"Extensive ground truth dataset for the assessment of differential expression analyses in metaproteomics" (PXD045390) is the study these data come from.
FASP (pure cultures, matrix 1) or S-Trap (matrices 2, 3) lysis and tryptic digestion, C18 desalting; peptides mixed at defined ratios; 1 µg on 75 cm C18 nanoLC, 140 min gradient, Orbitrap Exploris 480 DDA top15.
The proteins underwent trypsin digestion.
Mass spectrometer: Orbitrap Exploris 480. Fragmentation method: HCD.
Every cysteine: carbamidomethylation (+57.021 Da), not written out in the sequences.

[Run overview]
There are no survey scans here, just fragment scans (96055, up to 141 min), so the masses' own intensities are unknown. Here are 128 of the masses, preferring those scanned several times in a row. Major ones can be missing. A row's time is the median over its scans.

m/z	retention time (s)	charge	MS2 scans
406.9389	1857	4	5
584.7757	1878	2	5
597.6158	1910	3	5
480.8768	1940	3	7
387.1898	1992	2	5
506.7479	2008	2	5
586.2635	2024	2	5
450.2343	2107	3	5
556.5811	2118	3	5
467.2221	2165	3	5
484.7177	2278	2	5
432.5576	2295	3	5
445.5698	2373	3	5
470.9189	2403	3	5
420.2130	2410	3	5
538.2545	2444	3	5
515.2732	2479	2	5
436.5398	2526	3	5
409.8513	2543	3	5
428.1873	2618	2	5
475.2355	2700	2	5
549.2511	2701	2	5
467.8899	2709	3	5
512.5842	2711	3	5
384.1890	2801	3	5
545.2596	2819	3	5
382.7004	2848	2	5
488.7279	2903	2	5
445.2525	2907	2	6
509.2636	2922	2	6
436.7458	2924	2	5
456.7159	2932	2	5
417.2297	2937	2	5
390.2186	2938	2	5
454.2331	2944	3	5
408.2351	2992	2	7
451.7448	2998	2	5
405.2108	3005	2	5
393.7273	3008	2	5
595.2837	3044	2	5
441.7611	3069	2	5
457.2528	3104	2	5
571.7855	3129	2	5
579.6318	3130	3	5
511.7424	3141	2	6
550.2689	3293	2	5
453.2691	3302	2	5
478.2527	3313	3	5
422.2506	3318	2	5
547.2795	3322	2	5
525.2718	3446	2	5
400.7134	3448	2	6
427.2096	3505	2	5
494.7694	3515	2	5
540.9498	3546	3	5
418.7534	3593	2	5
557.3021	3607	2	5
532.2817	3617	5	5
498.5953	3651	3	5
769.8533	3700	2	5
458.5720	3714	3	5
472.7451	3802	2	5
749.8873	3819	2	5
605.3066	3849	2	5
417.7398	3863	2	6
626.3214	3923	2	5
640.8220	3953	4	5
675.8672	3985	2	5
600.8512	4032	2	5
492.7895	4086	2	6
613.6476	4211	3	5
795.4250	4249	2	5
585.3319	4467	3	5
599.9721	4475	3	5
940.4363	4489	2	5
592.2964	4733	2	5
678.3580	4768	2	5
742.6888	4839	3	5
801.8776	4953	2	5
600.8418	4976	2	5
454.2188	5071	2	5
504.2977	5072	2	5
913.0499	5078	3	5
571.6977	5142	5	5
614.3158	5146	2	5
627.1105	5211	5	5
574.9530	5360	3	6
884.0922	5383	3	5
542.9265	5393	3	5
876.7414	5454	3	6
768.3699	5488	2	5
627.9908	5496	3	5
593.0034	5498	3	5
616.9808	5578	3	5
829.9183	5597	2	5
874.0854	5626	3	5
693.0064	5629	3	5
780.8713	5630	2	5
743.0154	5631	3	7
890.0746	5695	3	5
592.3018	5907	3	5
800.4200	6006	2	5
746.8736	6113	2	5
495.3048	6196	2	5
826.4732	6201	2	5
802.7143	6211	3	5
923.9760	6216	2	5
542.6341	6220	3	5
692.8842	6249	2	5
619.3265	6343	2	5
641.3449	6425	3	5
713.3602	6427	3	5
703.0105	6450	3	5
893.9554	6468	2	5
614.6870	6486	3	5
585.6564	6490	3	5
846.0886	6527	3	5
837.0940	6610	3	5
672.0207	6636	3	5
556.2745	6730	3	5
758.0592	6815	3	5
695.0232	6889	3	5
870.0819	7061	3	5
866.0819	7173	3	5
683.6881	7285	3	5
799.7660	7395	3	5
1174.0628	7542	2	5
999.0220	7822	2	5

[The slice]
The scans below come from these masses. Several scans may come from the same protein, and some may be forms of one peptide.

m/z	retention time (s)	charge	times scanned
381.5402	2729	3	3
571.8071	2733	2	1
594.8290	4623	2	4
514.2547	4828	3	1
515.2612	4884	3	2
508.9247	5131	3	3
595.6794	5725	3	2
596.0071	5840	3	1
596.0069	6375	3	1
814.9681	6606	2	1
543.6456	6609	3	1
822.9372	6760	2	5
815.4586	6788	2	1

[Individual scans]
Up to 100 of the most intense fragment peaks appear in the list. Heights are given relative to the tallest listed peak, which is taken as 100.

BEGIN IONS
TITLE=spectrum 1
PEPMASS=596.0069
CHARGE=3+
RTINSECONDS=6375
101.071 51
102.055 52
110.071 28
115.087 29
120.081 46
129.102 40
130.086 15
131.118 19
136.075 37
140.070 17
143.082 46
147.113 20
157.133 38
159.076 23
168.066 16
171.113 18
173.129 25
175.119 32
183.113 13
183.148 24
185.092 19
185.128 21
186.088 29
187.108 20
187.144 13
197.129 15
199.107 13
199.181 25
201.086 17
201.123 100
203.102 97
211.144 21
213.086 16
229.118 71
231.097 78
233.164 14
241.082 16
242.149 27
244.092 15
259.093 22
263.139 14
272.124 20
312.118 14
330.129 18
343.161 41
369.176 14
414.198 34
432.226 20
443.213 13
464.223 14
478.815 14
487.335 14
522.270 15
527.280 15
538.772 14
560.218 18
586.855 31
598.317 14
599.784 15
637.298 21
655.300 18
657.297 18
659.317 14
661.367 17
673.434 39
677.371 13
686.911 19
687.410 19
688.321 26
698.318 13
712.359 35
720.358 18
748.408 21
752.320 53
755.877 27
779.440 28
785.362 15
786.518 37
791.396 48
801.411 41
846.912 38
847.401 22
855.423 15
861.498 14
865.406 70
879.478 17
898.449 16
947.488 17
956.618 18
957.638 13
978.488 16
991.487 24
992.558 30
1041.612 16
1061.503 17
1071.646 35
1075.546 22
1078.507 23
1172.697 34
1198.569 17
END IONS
Top candidate: VENASLTN[Deamidated]GILSVALKR
Confidence: confident, 99%
Annotated peaks:
E immonium 102.055
y1 175.119
a2 201.123
b2 229.118
b3 343.161
b4 414.198
y9^2 478.815
y4 487.335
y11^2 586.855
y6 673.434
y13^2 686.911
y13^2 M+1 687.410
y7 786.518
y9 956.618
y10 1071.646
y11 1172.697

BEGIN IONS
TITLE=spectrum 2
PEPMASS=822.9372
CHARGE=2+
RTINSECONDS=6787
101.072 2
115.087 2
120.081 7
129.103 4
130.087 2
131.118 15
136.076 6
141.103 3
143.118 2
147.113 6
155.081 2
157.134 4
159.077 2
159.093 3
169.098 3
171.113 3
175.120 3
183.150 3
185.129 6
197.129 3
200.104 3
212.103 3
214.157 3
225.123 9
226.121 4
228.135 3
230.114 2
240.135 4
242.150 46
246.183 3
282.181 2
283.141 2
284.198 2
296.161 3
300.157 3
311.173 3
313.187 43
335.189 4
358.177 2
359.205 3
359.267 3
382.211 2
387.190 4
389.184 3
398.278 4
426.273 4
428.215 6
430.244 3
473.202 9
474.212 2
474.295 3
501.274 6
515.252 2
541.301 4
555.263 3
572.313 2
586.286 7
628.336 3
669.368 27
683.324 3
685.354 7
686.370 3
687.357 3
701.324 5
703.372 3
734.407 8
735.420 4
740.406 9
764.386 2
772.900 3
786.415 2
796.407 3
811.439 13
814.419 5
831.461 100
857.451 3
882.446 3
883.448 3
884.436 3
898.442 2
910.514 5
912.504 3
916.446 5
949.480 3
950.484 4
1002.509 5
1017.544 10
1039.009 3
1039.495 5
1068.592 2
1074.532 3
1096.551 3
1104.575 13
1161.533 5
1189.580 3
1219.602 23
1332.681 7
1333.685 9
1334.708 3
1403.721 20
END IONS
Top candidate: LQAIDSWPPYDIVK
Confidence: confident, 99%
Annotated peaks:
Q immonium 101.072
y1-H2O 129.103
y1-NH3 130.087
Y immonium 136.076
y1 147.113
AI-CO internal 157.134
W immonium 159.093
AI internal 185.129
QA internal 200.104
a2 214.157
b2-NH3 225.123
b2 242.150
y2 246.183
b3-NH3 296.161
AID internal 300.157
b3 313.187
PPY internal 358.177
y3 359.267
AIDS internal 387.190
a4 398.278
b4 426.273
QAID internal 428.215
PPYD internal 473.202
y4 474.295
b5 541.301
PPYDI internal 586.286
b6 628.336
PPYDIV internal 685.354
y6 734.407
a7 786.415
b7-H2O 796.407
b7 814.419
y7 831.461
y8 1017.544
y9 1104.575
y10 1219.602
y11 1332.681
y11 M+1 1333.685
y12 1403.721

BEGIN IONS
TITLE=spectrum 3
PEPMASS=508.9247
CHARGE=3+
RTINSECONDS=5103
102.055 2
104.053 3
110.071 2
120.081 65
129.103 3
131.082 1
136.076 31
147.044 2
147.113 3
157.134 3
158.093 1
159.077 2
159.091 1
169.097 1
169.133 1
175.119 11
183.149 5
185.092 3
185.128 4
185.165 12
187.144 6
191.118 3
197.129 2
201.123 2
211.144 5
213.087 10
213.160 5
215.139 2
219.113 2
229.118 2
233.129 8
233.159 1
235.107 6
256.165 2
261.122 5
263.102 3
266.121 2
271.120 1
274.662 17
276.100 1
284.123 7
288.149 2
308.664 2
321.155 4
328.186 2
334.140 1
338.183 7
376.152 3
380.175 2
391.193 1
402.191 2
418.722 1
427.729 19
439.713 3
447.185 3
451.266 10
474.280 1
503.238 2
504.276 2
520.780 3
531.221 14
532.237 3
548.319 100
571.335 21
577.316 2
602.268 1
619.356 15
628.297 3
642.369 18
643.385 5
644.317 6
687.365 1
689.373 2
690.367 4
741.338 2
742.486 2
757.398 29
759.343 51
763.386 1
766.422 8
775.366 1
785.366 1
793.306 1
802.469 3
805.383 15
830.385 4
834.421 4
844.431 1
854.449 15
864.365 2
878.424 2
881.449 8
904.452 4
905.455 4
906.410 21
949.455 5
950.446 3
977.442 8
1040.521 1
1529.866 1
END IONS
Top candidate: MRNELDFAPLYR
Confidence: confident, 99%
Annotated peaks:
E immonium 102.055
M immonium 104.053
F immonium 120.081
Y immonium 136.076
y1-NH3 158.093
AP internal 169.097
y1 175.119
PL-CO internal 183.149
FA-CO internal 191.118
LD-CO internal 201.123
PL internal 211.144
FA internal 219.113
LD internal 229.118
DF-CO internal 235.107
DF internal 263.102
b4^2 266.121
b2-NH3 271.120
y4^2 274.662
b2 288.149
y2-NH3 321.155
DFA internal 334.140
y2 338.183
b6^2 380.175
b3 402.191
y3 451.266
y4 548.319
y5 619.356
b5 644.317
b6-H2O 741.338
b6 759.343
y6 766.422
y7 881.449
b7 906.410
a8 949.455
b8 977.442
Probable second peptide in the scan: YPDAPWLR (2+), giving b2 261.122, b3 376.152, b4 447.185, y3 474.280, y4 571.335, y5 642.369, y6 757.398, y7 854.449

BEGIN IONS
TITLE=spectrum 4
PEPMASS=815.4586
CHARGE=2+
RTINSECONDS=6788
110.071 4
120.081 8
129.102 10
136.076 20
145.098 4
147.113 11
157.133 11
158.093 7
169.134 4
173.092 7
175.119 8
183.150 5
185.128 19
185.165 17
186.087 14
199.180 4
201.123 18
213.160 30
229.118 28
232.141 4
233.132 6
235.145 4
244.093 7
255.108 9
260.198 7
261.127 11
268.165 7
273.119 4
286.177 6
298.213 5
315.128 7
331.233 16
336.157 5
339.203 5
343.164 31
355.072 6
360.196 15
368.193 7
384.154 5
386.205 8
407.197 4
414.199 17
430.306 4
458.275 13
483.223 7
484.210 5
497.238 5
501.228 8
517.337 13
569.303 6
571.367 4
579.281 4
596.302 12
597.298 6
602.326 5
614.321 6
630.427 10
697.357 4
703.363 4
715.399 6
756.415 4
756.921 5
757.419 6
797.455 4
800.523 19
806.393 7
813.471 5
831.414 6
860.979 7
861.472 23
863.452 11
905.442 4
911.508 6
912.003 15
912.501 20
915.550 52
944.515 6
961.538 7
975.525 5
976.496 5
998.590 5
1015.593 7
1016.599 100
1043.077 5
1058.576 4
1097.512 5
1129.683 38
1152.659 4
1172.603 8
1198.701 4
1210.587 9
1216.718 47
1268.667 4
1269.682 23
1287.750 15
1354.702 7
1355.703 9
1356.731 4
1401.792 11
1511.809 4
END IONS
Relative to scan 1, this peptide measures about 156.10 Da lighter. Recurring here: scan 1's b2, b3 and b4. Shifted by that mass: that scan's y4 to 331.233 (y3 here), y6 to 517.337 (y5 here), y7 to 630.427 (y6 here), y9 to 800.523 (y8 here), y10 to 915.550 (y9 here).
Top candidate: VENASLTN[Deamidated]GILSVALK
Confidence: confident, 99%
Annotated peaks:
y1-H2O 129.102
y1 147.113
AL-CO internal 157.133
NA-CO internal 158.093
AL internal 185.128
NA internal 186.087
a2 201.123
b2 229.118
EN internal 244.093
NAS-H2O internal 255.108
y2 260.198
NAS internal 273.119
ENA internal 315.128
y3 331.233
b3 343.164
a4 386.205
b4 414.199
y4 430.306
y9^2 458.275
b5-H2O 483.223
b5-NH3 484.210
b5 501.228
y5 517.337
b6-H2O 596.302
b6 614.321
y6 630.427
b7-H2O 697.357
y15-H2O^2 756.921
y15-NH3^2 757.419
y8 800.523
y9 915.550
y10-H2O 998.590
y10 1016.599
y11 1129.683
y12-H2O 1198.701
y12 1216.718
y13 1287.750
y14 1401.792

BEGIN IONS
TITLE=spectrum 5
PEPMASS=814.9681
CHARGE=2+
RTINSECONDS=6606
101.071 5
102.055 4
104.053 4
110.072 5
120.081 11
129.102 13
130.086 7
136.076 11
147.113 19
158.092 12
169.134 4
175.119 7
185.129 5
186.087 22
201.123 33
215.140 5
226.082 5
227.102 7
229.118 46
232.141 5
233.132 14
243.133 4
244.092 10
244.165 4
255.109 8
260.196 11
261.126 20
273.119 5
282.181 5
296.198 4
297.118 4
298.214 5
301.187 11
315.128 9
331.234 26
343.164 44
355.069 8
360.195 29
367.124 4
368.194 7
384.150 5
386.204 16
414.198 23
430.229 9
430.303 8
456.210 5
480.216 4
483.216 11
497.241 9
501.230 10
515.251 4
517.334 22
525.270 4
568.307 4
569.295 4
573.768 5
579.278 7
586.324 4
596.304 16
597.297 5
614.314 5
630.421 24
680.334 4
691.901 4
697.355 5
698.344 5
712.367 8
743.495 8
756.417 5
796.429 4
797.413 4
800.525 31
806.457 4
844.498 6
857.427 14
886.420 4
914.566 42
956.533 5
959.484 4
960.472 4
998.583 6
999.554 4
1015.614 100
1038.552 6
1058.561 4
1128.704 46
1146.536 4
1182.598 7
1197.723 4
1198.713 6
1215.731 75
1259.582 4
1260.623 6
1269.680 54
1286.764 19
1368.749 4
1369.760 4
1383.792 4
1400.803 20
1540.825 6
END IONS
Relative to scan 4, the neutral mass is about 0.98 Da lighter. Recurring here: that scan's b6, y1, y2, y3, y4, y5, y6 and y8. Moved by the same mass: that scan's y9 to 914.566, y10 to 1015.614, y11 to 1128.704, y12 to 1215.731, y13 to 1286.764.
Top candidate: VENASLTNGILSVALK
Confidence: confident, 99%
Annotated peaks:
E immonium 102.055
y1-H2O 129.102
y1-NH3 130.086
y1 147.113
NA-CO internal 158.092
AL internal 185.129
NA internal 186.087
a2 201.123
LT internal 215.140
EN-H2O internal 226.082
b2 229.118
EN internal 244.092
NAS-H2O internal 255.109
y2 260.196
NAS internal 273.119
ENA-H2O internal 297.118
ENA internal 315.128
y3 331.234
b3 343.164
a4 386.204
b4 414.198
y4 430.303
b5-H2O 483.216
b5 501.230
y5 517.334
b6-H2O 596.304
b6 614.314
y6 630.421
y14-H2O^2 691.901
b7-H2O 697.355
y15-H2O^2 756.417
y8 800.525
parent-NH3^2 806.457
b9 886.420
y9 914.566
y10-NH3 998.583
y10 1015.614
y11 1128.704
b12-NH3 1182.598
y12-H2O 1197.723
y12-NH3 1198.713
y12 1215.731
y13 1286.764
y14-NH3 1383.792
y14 1400.803

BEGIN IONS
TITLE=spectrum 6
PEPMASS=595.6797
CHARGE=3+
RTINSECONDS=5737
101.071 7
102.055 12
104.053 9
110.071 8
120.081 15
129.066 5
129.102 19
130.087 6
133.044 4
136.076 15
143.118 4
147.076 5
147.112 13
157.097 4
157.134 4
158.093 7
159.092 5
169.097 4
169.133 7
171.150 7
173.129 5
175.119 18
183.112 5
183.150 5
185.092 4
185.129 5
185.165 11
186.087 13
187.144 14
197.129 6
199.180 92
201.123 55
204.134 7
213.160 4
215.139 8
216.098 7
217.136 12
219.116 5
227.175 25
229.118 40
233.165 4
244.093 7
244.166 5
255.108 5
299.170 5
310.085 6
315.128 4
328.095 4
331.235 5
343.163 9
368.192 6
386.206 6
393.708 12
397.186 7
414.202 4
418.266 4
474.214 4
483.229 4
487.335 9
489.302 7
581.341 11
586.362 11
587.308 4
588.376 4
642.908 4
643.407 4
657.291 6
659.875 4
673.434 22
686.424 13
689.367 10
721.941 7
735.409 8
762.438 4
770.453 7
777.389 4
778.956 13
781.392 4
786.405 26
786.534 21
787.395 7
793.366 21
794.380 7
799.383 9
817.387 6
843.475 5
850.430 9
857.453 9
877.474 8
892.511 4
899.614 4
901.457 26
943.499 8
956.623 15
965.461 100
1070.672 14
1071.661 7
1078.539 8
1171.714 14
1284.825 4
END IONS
Against scan 1, the neutral mass is about 0.98 Da lighter. The peaks in common include scan 1's b2, b3, b4, y1, y4, y6, y7 and y9. Shifted by that mass, divided by the ion's charge: scan 1's y10 to 1070.672, y11 to 1171.714, y11^2 to 586.362, y13^2 to 686.424.
Top candidate: VENASLTNGILSVALKR
Confidence: confident, 99%
Annotated peaks:
E immonium 102.055
y1-NH3 158.093
y1 175.119
a2 201.123
b2 229.118
ENA internal 315.128
b3 343.163
a4 386.206
b4 414.202
b5-H2O 483.229
y4 487.335
y11^2 586.362
y12^2 642.908
y12^2 M+1 643.407
y6 673.434
y13^2 686.424
y14^2 721.941
y15-NH3^2 770.453
y15^2 778.956
y7 786.534
y16^2 843.475
y8 899.614
y9 956.623
y10 1070.672
y11 1171.714
y12 1284.825

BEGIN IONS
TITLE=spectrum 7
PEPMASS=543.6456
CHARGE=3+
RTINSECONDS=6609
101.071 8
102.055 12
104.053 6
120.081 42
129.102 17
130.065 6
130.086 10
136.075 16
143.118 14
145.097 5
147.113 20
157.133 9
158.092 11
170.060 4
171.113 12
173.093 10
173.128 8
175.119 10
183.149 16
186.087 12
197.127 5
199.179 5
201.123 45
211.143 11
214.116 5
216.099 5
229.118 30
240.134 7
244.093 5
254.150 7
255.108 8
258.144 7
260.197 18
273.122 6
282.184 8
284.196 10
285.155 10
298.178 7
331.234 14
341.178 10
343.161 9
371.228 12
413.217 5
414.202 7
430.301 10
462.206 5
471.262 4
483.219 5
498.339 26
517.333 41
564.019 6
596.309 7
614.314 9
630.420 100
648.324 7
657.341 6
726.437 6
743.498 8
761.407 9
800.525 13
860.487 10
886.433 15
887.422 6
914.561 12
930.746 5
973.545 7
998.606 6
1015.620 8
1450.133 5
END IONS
The same neutral mass as scan 5, in a different charge state and at about the same time. Recurring here: that scan's y2, y3, y4, y5, y6, y8, y9 and y10.
Top candidate: VENASLTNGILSVALK
Confidence: confident, 99%
Annotated peaks:
E immonium 102.055
y1-H2O 129.102
y1-NH3 130.086
GI-CO internal 143.118
y1 147.113
NA-CO internal 158.092
GI internal 171.113
NA internal 186.087
a2 201.123
TN internal 216.099
b2 229.118
SVA-H2O internal 240.134
EN internal 244.093
NAS-H2O internal 255.108
SVA internal 258.144
y2 260.197
NAS internal 273.122
GIL internal 284.196
NGI internal 285.155
y3 331.234
b3 343.161
GILS internal 371.228
b4 414.202
y4 430.301
b5-H2O 483.219
y5 517.333
b6-H2O 596.309
b6 614.314
y6 630.420
y7 743.498
y8 800.525
b9 886.433
y9 914.561
y10 1015.620

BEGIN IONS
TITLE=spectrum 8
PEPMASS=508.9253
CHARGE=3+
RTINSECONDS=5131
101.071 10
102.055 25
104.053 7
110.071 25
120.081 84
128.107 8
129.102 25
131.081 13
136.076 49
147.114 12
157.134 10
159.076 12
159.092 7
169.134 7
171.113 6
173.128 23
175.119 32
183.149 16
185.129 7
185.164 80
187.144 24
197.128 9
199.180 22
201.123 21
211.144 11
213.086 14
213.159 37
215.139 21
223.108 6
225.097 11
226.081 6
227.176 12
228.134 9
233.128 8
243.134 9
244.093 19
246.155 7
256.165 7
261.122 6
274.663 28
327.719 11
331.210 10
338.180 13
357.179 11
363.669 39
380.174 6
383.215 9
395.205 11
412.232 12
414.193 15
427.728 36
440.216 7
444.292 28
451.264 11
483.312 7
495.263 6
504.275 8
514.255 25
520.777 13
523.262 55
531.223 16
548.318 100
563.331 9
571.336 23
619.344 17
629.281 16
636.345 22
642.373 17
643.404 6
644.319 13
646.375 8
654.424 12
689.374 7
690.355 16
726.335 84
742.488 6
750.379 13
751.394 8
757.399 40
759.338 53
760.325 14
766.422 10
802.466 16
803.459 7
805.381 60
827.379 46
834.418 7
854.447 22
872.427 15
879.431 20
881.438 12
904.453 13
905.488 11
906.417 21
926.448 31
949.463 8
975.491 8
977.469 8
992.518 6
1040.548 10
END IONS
The same precursor as scan 3 and at about the same time. Shared peaks include scan 3's y1, y2, y3, y4, y4^2, y5, y6 and y7.
Top candidate: MRNELDFAPLYR
Confidence: confident, 99%
Annotated peaks:
E immonium 102.055
M immonium 104.053
F immonium 120.081
Y immonium 136.076
y1 175.119
y4^2 274.663
y2 338.180
NEL internal 357.179
b6^2 380.174
y3 451.264
y4 548.318
y5 619.344
b5 644.319
b6 759.338
y6 766.422
y7 881.438
b7 906.417
Probable second peptide in the scan: HSLGQLNELIVTPDMHAR (4+), giving b2 225.097, y2 246.155, y3 383.215, b4 395.205, y4 514.255, b5 523.262, y5 629.281, b6 636.345, y6 726.335, y7 827.379, b8 879.431, y8 926.448, b9 992.518

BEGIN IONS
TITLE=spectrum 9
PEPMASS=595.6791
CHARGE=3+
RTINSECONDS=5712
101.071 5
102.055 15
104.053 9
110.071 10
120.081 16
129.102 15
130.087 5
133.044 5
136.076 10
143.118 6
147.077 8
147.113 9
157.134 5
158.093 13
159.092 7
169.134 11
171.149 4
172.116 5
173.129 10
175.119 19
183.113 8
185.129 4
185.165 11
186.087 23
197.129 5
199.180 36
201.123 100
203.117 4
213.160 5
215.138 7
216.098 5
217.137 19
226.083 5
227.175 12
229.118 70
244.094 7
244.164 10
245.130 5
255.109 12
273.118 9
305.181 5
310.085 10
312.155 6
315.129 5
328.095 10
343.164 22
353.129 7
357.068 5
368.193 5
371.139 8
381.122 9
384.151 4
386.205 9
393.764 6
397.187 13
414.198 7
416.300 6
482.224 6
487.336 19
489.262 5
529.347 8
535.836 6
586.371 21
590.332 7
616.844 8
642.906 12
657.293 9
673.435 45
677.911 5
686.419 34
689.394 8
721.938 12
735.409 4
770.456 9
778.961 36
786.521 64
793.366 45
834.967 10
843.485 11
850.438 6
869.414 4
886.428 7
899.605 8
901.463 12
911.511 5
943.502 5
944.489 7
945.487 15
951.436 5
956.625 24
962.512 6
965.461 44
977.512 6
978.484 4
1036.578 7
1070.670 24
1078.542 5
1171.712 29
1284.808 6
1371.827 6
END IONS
Same precursor as scan 6 and at about the same time. The peaks in common include that scan's y10, y11, y12, y12^2, y13^2, y14^2, y15^2 and y16^2.
Top candidate: VENASLTNGILSVALKR
Confidence: confident, 99%
Annotated peaks:
E immonium 102.055
AL-CO internal 157.134
y1-NH3 158.093
y1 175.119
AL internal 185.129
NA internal 186.087
LT-H2O internal 197.129
a2 201.123
LT internal 215.138
TN internal 216.098
EN-H2O internal 226.083
b2 229.118
EN internal 244.094
NAS-H2O internal 255.109
NAS internal 273.118
ENA internal 315.129
b3 343.164
a4 386.205
y7^2 393.764
b4 414.198
y3 416.300
y4 487.336
y10^2 535.836
y12^2 642.906
y6 673.435
y13-NH3^2 677.911
y13^2 686.419
y14^2 721.938
y15-NH3^2 770.456
y15^2 778.961
y7 786.521
y16-NH3^2 834.967
y16^2 843.485
b9 886.428
y8 899.605
y9 956.625
y10 1070.670
y11 1171.712
y12 1284.808
y13 1371.827
Probable second peptide in the scan: LIDDM[Oxidation]VASALK (2+), giving y1 147.113, b2 227.175, y7 735.409, y8 850.438, y9 965.461, y10 1078.542

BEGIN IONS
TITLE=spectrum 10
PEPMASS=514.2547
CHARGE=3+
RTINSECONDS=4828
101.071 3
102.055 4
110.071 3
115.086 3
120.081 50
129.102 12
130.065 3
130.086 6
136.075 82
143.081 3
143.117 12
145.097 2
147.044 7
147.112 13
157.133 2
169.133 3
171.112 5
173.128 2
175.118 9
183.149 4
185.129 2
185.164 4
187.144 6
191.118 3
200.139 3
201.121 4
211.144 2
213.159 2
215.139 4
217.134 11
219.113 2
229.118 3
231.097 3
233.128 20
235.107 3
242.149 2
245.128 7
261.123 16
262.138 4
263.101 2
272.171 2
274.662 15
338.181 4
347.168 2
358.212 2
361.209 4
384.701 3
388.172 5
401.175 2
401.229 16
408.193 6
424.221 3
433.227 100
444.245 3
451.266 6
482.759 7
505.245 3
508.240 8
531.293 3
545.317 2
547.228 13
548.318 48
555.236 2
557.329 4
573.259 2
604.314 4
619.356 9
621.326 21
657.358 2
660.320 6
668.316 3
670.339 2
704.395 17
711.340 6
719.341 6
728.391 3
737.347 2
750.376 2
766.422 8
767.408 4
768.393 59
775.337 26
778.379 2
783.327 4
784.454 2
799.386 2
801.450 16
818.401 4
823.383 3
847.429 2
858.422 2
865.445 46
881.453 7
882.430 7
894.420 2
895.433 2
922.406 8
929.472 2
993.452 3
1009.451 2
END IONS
Against scan 8, this peptide measures about 15.99 Da heavier. The peaks in common include scan 8's y1, y2, y3, y4, y4^2, y5, y6 and y7. Shifted by that mass, divided by the ion's charge: that scan's b6 to 775.337, b6^2 to 388.172, b7 to 922.406.
Top candidate: M[Oxidation]RNELDFAPLYR
Confidence: confident, 99%
Annotated peaks:
E immonium 102.055
F immonium 120.081
Y immonium 136.075
y1 175.118
y4^2 274.662
y2 338.181
b6^2 388.172
y3 451.266
y4-NH3 531.293
b4 547.228
y4 548.318
y5 619.356
b6-CH4SO 711.340
y6 766.422
b6 775.337
y7 881.453
b7 922.406
b8 993.452
Probable second peptide in the scan: YPFLM[Oxidation]VDK (2+), giving y1 147.112, b2 261.123, y2 262.138, y3 361.209, b3 408.193, y4 508.240, y5 621.326, y6 768.393, y7 865.445

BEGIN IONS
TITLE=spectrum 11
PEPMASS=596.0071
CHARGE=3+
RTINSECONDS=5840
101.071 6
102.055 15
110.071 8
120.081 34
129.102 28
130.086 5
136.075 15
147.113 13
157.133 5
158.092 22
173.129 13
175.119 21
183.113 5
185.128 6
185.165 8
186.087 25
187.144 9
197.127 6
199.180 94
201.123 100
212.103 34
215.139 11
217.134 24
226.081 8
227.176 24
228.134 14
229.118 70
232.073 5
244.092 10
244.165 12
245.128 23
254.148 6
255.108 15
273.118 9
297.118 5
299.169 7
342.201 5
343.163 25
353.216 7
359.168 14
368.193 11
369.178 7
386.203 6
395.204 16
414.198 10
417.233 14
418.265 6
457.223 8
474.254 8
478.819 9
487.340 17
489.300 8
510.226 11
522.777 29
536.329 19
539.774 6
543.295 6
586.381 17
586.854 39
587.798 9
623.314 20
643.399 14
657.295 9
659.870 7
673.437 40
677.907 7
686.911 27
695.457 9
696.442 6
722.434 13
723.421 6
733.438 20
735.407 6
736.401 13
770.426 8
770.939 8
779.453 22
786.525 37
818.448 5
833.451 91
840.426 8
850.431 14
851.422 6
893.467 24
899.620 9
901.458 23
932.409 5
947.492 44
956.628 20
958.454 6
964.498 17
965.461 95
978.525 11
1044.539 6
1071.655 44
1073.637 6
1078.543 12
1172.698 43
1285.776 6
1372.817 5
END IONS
Same precursor as scan 1, but 9 min earlier. Shared peaks include that scan's y6, y7, y9, y9^2, y10, y11, y11^2 and y13^2.
Top candidate: VENASLTN[Deamidated]GILSVALKR
Confidence: confident, 99%
Annotated peaks:
E immonium 102.055
y1-NH3 158.092
y1 175.119
a2 201.123
b2 229.118
NAS-H2O internal 255.108
NAS internal 273.118
b3 343.163
a4 386.203
b4 414.198
y9^2 478.819
y4 487.340
y10^2 536.329
y11^2 586.854
y12^2 643.399
y6 673.437
y13-H2O^2 677.907
y13^2 686.911
y14^2 722.434
y15-NH3^2 770.939
y15^2 779.453
y7 786.525
y8 899.620
y9 956.628
y10 1071.655
y11 1172.698
y12 1285.776
y13 1372.817

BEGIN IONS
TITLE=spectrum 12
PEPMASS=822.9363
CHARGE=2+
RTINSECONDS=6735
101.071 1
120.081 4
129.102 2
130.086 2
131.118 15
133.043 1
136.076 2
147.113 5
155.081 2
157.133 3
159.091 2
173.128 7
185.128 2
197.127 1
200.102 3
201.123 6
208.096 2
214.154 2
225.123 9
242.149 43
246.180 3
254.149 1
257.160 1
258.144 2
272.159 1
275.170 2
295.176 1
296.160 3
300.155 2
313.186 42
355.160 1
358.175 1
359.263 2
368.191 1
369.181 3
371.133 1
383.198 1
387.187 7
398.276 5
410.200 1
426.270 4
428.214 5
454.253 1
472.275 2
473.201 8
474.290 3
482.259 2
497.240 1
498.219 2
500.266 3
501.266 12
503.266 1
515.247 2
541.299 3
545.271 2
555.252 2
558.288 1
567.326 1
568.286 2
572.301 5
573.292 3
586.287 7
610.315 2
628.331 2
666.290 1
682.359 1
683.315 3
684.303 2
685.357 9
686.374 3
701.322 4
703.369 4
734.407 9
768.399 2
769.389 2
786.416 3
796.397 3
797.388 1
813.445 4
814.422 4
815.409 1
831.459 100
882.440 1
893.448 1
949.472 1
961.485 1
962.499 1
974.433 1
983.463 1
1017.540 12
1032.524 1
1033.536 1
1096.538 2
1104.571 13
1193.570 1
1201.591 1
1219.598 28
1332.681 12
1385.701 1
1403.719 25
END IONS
The same precursor as scan 2. Recurring here: scan 2's y4, y6, y7, y8, y9, y10, y11 and y12.
Top candidate: LQAIDSWPPYDIVK
Confidence: confident, 99%
Annotated peaks:
Q immonium 101.071
y1-H2O 129.102
y1-NH3 130.086
Y immonium 136.076
y1 147.113
AI-CO internal 157.133
W immonium 159.091
AI internal 185.128
QA internal 200.102
a2 214.154
b2-NH3 225.123
b2 242.149
y2 246.180
b3-H2O 295.176
b3-NH3 296.160
AID internal 300.155
b3 313.186
PPY internal 358.175
y3 359.263
a4 398.276
b4 426.270
QAID internal 428.214
PPYD internal 473.201
y4 474.290
y8-H2O^2 500.266
b5 541.299
PPYDI internal 586.287
b6 628.331
PPYDIV internal 685.357
y6 734.407
b7-H2O 796.397
b7-NH3 797.388
y7-H2O 813.445
y7 831.459
b8-H2O 893.448
y8 1017.540
y9 1104.571
y10-H2O 1201.591
y10 1219.598
y11 1332.681
y12-H2O 1385.701
y12 1403.719
Probable second peptide in the scan: TVADIPGVNGPSYCAEFLAPEQK (3+), giving b2 201.123, b3 272.159, y2 275.170, b4 387.187, y4 501.266, y5 572.301

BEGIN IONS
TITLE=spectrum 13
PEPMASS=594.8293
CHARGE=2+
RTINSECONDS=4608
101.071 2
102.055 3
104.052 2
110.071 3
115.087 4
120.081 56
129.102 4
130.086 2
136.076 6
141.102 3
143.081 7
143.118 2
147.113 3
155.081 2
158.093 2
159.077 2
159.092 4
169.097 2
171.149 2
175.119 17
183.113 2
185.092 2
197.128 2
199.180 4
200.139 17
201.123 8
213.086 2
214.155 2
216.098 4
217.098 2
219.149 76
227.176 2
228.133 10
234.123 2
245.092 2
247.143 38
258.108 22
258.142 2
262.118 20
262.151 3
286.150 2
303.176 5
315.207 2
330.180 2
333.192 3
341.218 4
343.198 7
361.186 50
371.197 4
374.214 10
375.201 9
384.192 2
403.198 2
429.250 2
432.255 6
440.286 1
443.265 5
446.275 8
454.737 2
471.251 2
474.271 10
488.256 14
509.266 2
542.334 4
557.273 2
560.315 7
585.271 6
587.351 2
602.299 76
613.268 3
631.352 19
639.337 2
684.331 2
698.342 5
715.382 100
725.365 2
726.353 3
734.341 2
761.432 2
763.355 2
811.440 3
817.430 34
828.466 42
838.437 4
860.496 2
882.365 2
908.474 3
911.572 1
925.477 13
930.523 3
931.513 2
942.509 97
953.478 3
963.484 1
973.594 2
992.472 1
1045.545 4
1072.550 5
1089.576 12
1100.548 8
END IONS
Top candidate: VFNLLNNAQR
Confidence: confident, 99%
Annotated peaks:
Q immonium 101.071
F immonium 120.081
y1-NH3 158.093
y1 175.119
LL-CO internal 199.180
NL-CO internal 200.139
a2 219.149
LL internal 227.176
NL internal 228.133
FN-CO internal 234.123
b2 247.143
FN internal 262.118
y2-NH3 286.150
y2 303.176
a3 333.192
NLL internal 341.218
b3 361.186
y3 374.214
FNL internal 375.201
a4 446.275
b4 474.271
y4 488.256
y5-NH3 585.271
b5 587.351
y5 602.299
y6 715.382
y7-NH3 811.440
y7 828.466
y8-NH3 925.477
y8 942.509
y9-NH3 1072.550
y9 1089.576
Probable second peptide in the scan: AADIWAQGISR (2+), giving b2 143.081, b3 258.108, y2 262.151, y4 432.255, b5 557.273, y5 560.315, y6 631.352, y7 817.430, y9 1045.545

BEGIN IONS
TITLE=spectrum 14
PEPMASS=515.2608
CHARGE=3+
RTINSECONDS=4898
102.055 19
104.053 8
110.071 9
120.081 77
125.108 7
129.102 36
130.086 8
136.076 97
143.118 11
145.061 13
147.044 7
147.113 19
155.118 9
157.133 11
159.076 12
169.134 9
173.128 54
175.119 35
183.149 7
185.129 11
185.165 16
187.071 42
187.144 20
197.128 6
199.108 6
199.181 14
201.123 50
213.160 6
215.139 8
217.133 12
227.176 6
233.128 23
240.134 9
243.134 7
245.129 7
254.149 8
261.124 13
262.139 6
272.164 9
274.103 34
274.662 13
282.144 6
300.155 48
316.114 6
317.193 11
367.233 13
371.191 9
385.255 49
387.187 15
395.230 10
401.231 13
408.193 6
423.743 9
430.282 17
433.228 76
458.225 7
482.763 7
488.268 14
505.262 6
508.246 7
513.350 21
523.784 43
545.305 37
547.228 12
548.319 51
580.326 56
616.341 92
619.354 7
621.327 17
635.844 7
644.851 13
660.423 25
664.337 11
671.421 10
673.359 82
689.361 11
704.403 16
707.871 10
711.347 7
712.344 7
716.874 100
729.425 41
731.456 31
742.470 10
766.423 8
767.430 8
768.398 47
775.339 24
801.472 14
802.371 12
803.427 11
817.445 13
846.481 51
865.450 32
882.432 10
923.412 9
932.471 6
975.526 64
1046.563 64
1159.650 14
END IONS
Top candidate: M[Oxidation]RNELDFAPLYR at M+3
Confidence: possible, 60%
Annotated peaks:
E immonium 102.055
M immonium 104.053
F immonium 120.081
Y immonium 136.076
y1 175.119
y4^2 274.662
b4 547.228
y4 548.319
y5 619.354
y6 766.423
y6 M+1 767.430
b6 775.339

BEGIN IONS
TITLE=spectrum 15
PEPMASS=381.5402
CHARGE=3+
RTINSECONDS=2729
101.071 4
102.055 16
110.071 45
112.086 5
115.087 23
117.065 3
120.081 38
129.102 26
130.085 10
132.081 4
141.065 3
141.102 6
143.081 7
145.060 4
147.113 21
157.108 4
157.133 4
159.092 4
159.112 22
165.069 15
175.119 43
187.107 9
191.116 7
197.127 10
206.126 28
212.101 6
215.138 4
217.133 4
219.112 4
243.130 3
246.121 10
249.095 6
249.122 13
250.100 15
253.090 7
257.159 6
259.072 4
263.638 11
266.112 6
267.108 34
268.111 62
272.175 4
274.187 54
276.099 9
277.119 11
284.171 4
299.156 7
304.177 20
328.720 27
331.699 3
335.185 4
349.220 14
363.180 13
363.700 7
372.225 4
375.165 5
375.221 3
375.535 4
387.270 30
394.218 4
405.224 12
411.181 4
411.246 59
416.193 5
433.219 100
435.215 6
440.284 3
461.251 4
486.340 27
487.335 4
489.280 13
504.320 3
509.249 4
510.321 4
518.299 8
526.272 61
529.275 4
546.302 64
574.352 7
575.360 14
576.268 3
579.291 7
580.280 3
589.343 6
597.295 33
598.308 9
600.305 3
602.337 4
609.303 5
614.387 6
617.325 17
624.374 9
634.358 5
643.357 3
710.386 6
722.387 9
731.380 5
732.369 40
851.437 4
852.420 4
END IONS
Top candidate: RFELADHVR
Confidence: confident, 99%
Annotated peaks:
E immonium 102.055
H immonium 110.071
R-NH3 immonium 112.086
F immonium 120.081
y1-H2O 157.108
y1 175.119
y3^2 206.126
FE-CO internal 249.122
y2-NH3 257.159
y4^2 263.638
y2 274.187
FE internal 277.119
y5^2 299.156
b2 304.177
parent-H2O^3 375.535
y3-NH3 394.218
a3 405.224
y3 411.246
b3-NH3 416.193
b3 433.219
b7^2 435.215
y4-NH3 509.249
y4 526.272
b4-NH3 529.275
b4 546.302
y5-NH3 580.280
y6 710.386
b6 732.369

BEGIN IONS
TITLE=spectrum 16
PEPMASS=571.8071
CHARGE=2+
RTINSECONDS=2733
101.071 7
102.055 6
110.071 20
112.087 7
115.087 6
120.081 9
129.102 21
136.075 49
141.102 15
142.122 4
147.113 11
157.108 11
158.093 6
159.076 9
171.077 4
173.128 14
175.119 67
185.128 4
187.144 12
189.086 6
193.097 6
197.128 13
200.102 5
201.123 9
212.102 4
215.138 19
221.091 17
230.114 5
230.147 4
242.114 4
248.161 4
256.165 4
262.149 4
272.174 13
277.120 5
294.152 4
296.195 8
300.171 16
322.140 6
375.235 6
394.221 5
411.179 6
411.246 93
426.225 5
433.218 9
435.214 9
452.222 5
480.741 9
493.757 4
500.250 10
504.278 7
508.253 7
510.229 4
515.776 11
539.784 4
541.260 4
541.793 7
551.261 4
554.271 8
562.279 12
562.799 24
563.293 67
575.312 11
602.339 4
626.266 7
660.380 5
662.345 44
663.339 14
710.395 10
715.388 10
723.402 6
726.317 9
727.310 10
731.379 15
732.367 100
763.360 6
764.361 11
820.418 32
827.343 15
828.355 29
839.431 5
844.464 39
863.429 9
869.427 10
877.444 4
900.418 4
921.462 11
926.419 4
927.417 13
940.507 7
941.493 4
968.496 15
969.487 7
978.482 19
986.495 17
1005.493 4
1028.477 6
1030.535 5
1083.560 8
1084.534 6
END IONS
The same neutral mass as scan 15, at another charge and at about the same time. Recurring here: scan 15's b3, b6, b7^2, y1, y3 and y6.
Top candidate: RFELADHVR
Confidence: confident, 99%
Annotated peaks:
E immonium 102.055
H immonium 110.071
R-NH3 immonium 112.087
F immonium 120.081
y1-H2O 157.108
y1-NH3 158.093
y1 175.119
b5-H2O^2 300.171
y3-NH3 394.221
y3 411.246
b3 433.218
b7^2 435.214
y8^2 493.757
parent-H2O^2 562.799
parent-NH3^2 563.293
y6 710.395
b6 732.367
y7 839.431
b7 869.427
b8 968.496
y8-NH3 969.487
y8 986.495
Probable second peptide in the scan: YGTSASAELSR (2+), giving b2 221.091, y2 262.149, b3 322.140, y3 375.235, y4 504.278, y5 575.312, y6 662.345, y8 820.418, y9 921.462, y10 978.482

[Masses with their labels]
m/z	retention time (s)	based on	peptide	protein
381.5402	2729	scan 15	RFELADHVR	hspD
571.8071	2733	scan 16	RFELADHVR	hspD
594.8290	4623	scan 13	VFNLLNNAQR	hspD
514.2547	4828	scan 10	M[Oxidation]RNELDFAPLYR	hspD
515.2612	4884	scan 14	M[Oxidation]RNELDFAPLYR at M+3 (uncertain)	hspD, if the peptide is right
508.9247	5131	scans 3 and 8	MRNELDFAPLYR	hspD
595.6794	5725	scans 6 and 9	VENASLTNGILSVALKR	hspD
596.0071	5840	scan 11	VENASLTN[Deamidated]GILSVALKR	hspD
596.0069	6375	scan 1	VENASLTN[Deamidated]GILSVALKR	hspD
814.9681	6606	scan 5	VENASLTNGILSVALK	hspD
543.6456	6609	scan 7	VENASLTNGILSVALK	hspD
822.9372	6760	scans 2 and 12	LQAIDSWPPYDIVK	hspD
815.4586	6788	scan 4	VENASLTN[Deamidated]GILSVALK	hspD

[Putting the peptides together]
- Scans 1, 2, 3, 4, 5, 6, 7, 8, 9, 10, 11, 12, 13, 15 and 16: 6 peptides of Small heat shock protein (hspD, Q1M4B8, Rhizobium johnstonii). These scans cover residues 3-14, 22-45 and 101-126 of its 158 residues. Scan 14 may belong here too.